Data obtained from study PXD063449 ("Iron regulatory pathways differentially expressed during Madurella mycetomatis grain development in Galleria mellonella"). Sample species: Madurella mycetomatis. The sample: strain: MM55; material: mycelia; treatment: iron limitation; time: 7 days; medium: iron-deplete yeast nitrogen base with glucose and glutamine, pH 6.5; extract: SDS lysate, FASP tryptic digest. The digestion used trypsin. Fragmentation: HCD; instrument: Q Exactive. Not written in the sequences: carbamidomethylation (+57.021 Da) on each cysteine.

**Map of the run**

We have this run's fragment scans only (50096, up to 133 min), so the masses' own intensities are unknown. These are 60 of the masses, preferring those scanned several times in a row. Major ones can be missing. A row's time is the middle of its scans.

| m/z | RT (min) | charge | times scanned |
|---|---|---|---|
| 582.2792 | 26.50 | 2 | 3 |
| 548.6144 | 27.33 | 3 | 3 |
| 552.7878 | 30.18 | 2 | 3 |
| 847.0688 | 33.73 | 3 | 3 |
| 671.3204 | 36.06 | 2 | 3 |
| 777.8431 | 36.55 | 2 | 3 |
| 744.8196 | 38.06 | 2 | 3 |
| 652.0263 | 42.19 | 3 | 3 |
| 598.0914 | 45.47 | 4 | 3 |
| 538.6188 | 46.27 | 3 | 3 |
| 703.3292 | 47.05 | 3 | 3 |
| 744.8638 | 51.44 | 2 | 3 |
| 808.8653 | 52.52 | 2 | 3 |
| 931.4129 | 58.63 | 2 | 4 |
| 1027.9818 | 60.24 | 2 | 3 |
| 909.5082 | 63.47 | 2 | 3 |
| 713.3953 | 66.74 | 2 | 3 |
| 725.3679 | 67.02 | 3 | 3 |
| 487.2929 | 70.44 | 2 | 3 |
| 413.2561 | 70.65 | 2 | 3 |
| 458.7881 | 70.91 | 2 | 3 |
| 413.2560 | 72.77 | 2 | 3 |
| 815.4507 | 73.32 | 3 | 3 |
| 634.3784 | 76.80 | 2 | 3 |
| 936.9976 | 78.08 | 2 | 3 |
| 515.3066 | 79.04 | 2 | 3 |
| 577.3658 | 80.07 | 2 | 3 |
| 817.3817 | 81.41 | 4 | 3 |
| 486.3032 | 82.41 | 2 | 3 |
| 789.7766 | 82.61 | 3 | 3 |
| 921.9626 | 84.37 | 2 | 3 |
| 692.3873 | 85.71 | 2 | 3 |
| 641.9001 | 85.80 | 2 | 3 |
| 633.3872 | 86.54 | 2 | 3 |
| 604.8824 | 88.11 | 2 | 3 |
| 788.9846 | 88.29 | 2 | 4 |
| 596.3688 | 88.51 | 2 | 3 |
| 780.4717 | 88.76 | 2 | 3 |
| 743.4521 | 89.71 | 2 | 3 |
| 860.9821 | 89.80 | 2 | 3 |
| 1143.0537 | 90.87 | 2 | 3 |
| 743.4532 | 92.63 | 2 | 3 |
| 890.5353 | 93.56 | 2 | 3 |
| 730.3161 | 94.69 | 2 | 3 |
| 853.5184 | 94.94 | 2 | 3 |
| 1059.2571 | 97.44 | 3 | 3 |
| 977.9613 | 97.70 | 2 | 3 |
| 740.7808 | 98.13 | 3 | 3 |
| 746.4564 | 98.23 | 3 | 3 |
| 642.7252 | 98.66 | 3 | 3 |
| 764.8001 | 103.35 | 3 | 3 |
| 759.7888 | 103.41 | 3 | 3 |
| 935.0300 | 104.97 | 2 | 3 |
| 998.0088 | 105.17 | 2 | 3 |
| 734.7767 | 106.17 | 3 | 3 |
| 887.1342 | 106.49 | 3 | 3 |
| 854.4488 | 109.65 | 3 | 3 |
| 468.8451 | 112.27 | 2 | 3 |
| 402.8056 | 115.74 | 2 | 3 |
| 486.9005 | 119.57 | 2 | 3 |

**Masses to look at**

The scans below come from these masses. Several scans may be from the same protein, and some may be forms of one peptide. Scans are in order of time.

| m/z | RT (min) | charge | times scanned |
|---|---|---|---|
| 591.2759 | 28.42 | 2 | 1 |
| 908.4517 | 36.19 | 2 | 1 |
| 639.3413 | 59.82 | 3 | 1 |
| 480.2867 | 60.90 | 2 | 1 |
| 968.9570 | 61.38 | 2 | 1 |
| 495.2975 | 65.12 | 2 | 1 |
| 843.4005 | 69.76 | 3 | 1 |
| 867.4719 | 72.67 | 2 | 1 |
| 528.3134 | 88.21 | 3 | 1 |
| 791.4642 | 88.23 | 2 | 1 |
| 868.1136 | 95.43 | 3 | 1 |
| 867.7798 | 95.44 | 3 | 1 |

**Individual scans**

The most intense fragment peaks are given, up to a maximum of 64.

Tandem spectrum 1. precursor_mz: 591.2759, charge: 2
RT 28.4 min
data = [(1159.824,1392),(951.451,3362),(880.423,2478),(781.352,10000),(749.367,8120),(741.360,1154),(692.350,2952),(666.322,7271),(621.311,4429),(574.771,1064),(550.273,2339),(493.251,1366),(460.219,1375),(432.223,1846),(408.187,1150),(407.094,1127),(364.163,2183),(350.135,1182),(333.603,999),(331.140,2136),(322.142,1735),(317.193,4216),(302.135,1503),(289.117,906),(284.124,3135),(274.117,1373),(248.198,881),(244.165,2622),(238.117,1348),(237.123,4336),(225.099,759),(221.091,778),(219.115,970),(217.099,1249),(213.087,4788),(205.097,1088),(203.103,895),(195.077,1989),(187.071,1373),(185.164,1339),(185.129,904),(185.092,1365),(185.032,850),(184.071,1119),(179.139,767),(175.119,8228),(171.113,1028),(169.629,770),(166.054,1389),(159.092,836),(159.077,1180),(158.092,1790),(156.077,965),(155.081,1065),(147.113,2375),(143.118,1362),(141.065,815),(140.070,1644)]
Call: ETAVDSFDAAR (99%)
Explained peaks: 143.118 is int. AV-CO; 158.092 is y1-NH3; 159.077 is int. DA-CO; 171.113 is int. AV; 175.119 is y1; 187.071 is int. DA; 203.103 is a2; 213.087 is b2-H2O; 284.124 is b3-H2O; 302.135 is b3; 317.193 is y3; 350.135 is int. DSF; 432.223 is y4; 666.322 is y6; 781.352 is y7; 880.423 is y8; 951.451 is y9

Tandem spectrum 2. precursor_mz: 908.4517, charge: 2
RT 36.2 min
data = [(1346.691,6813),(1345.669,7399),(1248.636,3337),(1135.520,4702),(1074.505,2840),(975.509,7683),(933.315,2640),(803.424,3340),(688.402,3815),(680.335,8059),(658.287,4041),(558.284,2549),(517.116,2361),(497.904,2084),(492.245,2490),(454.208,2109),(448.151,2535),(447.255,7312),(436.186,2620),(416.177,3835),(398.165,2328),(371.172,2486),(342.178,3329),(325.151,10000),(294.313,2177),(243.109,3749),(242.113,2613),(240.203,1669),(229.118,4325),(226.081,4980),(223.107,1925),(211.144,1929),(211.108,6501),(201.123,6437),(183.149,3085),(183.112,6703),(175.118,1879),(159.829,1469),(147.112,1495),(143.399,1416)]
Call: EVNQPLCTADLQSNVK (99%)
Explained peaks: 147.112 is y1; 183.149 is int. PL-CO; 201.123 is a2; 211.108 is b2-H2O; 211.144 is int. PL; 229.118 is b2; 243.109 is int. NQ; 325.151 is b3-H2O; 342.178 is int. VNQ; 371.172 is int. PLC; 447.255 is y4; 448.151 is int. CTAD; 558.284 is y5-NH3; 658.287 is int. PLCTAD; 688.402 is y6; 803.424 is y7; 975.509 is y9; 1135.520 is y10; 1248.636 is y11; 1345.669 is y12

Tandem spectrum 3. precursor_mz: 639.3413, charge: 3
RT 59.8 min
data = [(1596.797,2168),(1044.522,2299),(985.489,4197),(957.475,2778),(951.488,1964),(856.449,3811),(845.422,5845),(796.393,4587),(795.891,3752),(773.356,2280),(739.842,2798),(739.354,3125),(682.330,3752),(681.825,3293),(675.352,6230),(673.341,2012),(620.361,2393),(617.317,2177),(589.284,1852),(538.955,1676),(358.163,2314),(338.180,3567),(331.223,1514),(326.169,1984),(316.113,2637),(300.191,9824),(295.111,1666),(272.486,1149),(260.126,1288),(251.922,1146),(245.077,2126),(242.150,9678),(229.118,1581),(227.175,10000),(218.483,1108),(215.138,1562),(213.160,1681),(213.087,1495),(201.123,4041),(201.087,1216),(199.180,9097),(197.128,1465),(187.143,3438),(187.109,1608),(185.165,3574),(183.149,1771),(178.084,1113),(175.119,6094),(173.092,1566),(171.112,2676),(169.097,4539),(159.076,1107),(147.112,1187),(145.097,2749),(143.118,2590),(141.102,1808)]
Call: ILVLDEATSALDSAGERR (90%)
Explained peaks: 175.119 is y1; 199.180 is a2; 227.175 is b2; 260.126 is int. ATS; 316.113 is int. DEA; 331.223 is y2; 338.180 is y6++; 358.163 is int. LDE; 617.317 is y12++; 675.352 is y6; 681.825 is y13++; 682.330 is y13++ isotope; 739.354 is y14++; 773.356 is y7-NH3; 795.891 is y15++; 796.393 is y15++ isotope; 845.422 is y16++; 957.475 is y9-NH3

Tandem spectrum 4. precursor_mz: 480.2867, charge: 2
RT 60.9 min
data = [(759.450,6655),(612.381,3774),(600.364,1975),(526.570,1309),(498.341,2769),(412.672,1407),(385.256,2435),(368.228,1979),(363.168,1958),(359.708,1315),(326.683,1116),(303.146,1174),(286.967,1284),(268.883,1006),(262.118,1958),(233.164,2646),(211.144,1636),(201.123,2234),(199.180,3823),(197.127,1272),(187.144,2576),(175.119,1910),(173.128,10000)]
Call: SIFNLPLR (99%)
Explained peaks: 173.128 is a2; 175.119 is y1; 201.123 is b2; 211.144 is int. LP; 262.118 is int. FN; 368.228 is y3-NH3; 385.256 is y3; 498.341 is y4; 612.381 is y5; 759.450 is y6

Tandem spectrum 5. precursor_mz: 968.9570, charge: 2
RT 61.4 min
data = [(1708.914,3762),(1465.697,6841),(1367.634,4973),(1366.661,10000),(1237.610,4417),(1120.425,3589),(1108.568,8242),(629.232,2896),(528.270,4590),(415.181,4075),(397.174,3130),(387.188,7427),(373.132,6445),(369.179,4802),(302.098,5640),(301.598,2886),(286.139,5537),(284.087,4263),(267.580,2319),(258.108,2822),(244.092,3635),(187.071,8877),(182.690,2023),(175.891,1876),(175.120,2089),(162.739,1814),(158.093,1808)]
Call: DAGEVVEEGTYQELIER (99%)
Explained peaks: 158.093 is y1-NH3; 175.120 is y1; 187.071 is b2; 244.092 is b3; 258.108 is int. QE; 286.139 is int. GEV; 373.132 is b4; 415.181 is int. VEEG; 1108.568 is y9; 1237.610 is y10; 1366.661 is y11; 1465.697 is y12

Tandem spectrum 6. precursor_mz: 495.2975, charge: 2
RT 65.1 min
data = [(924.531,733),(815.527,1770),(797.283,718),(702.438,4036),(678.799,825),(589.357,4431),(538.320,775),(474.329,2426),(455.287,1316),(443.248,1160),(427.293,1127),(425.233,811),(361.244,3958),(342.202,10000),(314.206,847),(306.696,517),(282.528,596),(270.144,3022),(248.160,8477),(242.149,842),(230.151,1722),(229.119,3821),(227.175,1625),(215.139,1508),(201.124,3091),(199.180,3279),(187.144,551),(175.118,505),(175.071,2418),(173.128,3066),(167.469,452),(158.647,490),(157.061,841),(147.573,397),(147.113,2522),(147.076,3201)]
Call: SSLLDIITK (99%)
Explained peaks: 147.076 is a2; 147.113 is y1; 157.061 is b2-H2O; 173.128 is int. SL-CO; 175.071 is b2; 187.144 is int. IT-CO; 199.180 is int. LL-CO; 201.124 is int. SL; 215.139 is int. IT; 227.175 is int. LL; 229.119 is int. LD; 230.151 is y2-H2O; 248.160 is y2; 270.144 is b3-H2O; 314.206 is int. SLL; 342.202 is int. LLD; 361.244 is y3; 443.248 is int. DIIT; 455.287 is int. LLDI; 474.329 is y4; 589.357 is y5; 702.438 is y6; 815.527 is y7

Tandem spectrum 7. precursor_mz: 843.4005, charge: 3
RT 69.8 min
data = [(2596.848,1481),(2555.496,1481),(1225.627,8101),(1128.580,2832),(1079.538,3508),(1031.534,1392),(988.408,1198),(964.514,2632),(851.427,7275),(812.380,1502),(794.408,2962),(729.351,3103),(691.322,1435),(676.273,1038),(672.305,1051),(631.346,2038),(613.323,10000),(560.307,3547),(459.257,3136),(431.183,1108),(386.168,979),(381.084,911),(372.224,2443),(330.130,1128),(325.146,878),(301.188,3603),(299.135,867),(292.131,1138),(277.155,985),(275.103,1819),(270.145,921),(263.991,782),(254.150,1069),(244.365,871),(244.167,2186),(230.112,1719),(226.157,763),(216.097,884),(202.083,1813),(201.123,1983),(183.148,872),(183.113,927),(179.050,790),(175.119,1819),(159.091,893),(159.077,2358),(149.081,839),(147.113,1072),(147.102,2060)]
Call: SAASQADADGFISNLDLGYATSAGPK via the M+1 peak (60%) or SAASQADADGFISN(deam)LDLGYATSAGPK (30%) or SAASQ(deam)ADADGFISNLDLGYATSAGPK (10%)
Explained peaks for the leading candidate: 147.113 is y1; 159.077 is b2; 183.113 is int. IS-H2O; 201.123 is int. IS; 202.083 is int. SN; 216.097 is int. SQ; 226.157 is y2-H2O; 230.112 is b3; 244.167 is y2; 292.131 is int. GYA; 299.135 is b4-H2O; 301.188 is y3; 372.224 is y4; 386.168 is int. QADA; 459.257 is y5; 560.307 is y6; 613.323 is y7-H2O; 631.346 is y7; 794.408 is y8; 851.427 is y9; 964.514 is y10; 1079.538 is y11

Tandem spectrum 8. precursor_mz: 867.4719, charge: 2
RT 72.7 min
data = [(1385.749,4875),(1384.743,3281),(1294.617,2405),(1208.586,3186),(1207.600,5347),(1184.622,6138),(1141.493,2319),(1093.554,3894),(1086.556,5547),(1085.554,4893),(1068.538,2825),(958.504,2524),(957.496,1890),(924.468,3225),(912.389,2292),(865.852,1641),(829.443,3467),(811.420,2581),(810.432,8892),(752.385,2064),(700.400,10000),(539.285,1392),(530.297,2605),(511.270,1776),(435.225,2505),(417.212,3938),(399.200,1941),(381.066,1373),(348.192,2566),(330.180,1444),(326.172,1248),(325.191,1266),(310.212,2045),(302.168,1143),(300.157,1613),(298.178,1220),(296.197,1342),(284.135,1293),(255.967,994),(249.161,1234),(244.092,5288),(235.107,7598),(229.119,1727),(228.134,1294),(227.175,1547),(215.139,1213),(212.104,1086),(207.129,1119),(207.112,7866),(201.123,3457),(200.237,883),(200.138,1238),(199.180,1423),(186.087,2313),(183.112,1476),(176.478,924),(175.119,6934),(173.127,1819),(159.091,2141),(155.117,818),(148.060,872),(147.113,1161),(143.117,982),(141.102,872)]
Call: SFISLVQQEPSLLDR via the M+2 peak (99%)
Explained peaks: 173.127 is int. IS-CO; 175.119 is y1; 183.112 is int. IS-H2O; 199.180 is int. LL-CO; 200.138 is int. VQ-CO; 201.123 is int. IS; 207.112 is a2; 227.175 is int. LL; 228.134 is int. VQ; 229.119 is int. LD; 235.107 is b2; 298.178 is int. PSL; 330.180 is b3-H2O; 348.192 is b3; 417.212 is b4-H2O; 435.225 is b4; 530.297 is b5-H2O; 700.400 is y6; 811.420 is y7-H2O; 829.443 is y7; 957.496 is y8; 958.504 is y8 isotope; 1068.538 is y9-NH3; 1085.554 is y9; 1086.556 is y9 isotope; 1184.622 is y10; 1384.743 is y12; 1385.749 is y12 isotope

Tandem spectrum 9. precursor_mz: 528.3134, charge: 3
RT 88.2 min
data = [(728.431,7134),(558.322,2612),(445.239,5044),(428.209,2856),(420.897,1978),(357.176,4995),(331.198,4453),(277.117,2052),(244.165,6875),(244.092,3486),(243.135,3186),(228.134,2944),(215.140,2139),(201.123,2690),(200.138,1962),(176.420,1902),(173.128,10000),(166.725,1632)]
Call: SILENIALGLINSPK via the M+1 peak (90%)
Explained peaks: 173.128 is a2; 200.138 is int. NI-CO; 201.123 is b2; 215.140 is int. LE-CO; 228.134 is int. NI; 243.135 is int. LE; 244.092 is int. EN; 244.165 is y2; 331.198 is y3; 357.176 is int. LEN; 428.209 is y4-NH3; 445.239 is y4; 558.322 is y5; 728.431 is y7

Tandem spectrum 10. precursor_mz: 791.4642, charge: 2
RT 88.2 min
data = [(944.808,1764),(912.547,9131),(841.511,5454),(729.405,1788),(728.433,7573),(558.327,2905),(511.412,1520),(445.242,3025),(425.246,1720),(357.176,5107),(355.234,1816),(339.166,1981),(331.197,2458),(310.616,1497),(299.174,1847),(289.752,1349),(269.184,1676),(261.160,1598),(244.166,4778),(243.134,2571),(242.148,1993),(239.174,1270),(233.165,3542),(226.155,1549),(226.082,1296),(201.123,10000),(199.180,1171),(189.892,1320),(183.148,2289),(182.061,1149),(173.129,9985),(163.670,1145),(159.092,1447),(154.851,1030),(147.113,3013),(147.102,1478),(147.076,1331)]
Call: SILENIALGLINSPK (99%)
Explained peaks: 147.113 is y1; 173.129 is a2; 201.123 is b2; 226.155 is y2-H2O; 242.148 is int. ALG; 243.134 is int. LE; 244.166 is y2; 299.174 is int. NIA; 331.197 is y3; 339.166 is int. LEN-H2O; 355.234 is int. IALG; 357.176 is int. LEN; 425.246 is b4-H2O; 445.242 is y4; 558.327 is y5; 728.433 is y7; 841.511 is y8; 912.547 is y9

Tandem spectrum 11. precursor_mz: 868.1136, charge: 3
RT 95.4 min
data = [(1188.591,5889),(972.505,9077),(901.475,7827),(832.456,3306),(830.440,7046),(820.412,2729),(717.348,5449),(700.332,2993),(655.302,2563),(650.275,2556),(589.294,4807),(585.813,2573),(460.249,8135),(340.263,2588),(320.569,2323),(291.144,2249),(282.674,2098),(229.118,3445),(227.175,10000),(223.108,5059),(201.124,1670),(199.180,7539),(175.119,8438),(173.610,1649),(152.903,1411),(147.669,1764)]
Call: LLLLDESTSALDAASEAALQEGLDR via the M+1 peak (90%)
Explained peaks: 175.119 is y1; 199.180 is a2; 201.124 is int. LD-CO; 227.175 is b2; 229.118 is int. LD; 340.263 is b3; 460.249 is y4; 589.294 is y5; 700.332 is y6-NH3; 717.348 is y6; 830.440 is y7; 901.475 is y8; 972.505 is b9; 1188.591 is y11

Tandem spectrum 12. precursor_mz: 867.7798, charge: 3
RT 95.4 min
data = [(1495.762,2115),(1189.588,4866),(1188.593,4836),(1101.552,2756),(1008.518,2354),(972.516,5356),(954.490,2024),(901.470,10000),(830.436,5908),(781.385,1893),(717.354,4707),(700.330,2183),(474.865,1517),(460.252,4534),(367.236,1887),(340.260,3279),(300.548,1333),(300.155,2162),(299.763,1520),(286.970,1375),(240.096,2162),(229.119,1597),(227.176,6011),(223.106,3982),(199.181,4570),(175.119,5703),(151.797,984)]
Call: LLLLDESTSALDAASEAALQEGLDR (90%)
Explained peaks: 175.119 is y1; 199.181 is a2; 227.176 is b2; 229.119 is int. LD; 300.155 is int. ALD; 340.260 is b3; 460.252 is y4; 700.330 is y6-NH3; 717.354 is y6; 830.436 is y7; 901.470 is y8; 972.516 is b9; 1101.552 is y10; 1188.593 is y11; 1189.588 is y11 isotope

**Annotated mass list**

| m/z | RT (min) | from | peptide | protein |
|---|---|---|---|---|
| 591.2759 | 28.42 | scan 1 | ETAVDSFDAAR | Linoleate 10R-lipoxygenase (A0A175W9R4) |
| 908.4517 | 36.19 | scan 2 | EVNQPLCTADLQSNVK | Linoleate 10R-lipoxygenase (A0A175W9R4) |
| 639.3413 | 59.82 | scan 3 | ILVLDEATSALDSAGERR | Leptomycin B resistance protein pmd1 (A0A175VX46) |
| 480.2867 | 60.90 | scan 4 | SIFNLPLR | Linoleate 10R-lipoxygenase (A0A175W9R4) |
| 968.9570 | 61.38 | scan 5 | DAGEVVEEGTYQELIER | Leptomycin B resistance protein pmd1 (A0A175VX46) |
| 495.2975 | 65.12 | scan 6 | SSLLDIITK | Leptomycin B resistance protein pmd1 (A0A175VX46) |
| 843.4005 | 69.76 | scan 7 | SAASQADADGFISNLDLGYATSAGPK via the M+1 peak (uncertain) | Leptomycin B resistance protein pmd1 (A0A175VX46) |
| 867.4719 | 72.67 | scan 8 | SFISLVQQEPSLLDR via the M+2 peak | Leptomycin B resistance protein pmd1 (A0A175VX46) |
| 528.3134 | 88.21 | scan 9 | SILENIALGLINSPK via the M+1 peak | Leptomycin B resistance protein pmd1 (A0A175VX46) |
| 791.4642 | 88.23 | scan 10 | SILENIALGLINSPK | Leptomycin B resistance protein pmd1 (A0A175VX46) |
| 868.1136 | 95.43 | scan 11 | LLLLDESTSALDAASEAALQEGLDR via the M+1 peak | Leptomycin B resistance protein pmd1 (A0A175VX46) |
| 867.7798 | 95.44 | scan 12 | LLLLDESTSALDAASEAALQEGLDR | Leptomycin B resistance protein pmd1 (A0A175VX46) |

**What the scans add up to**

- Scans 1, 2 and 4: 3 peptides of Linoleate 10R-lipoxygenase (MMYC01_204249, A0A175W9R4). These scans cover residues 185-195, 236-251 and 292-299 of its 597 residues.
- Scans 3, 5, 6, 7, 8, 9, 10, 11 and 12: 7 peptides of Leptomycin B resistance protein pmd1 (MMYC01_209072, A0A175VX46). These scans cover residues 507-536, 582-607, 631-648, 684-700, 900-908 and 1307-1331 of its 1388 residues.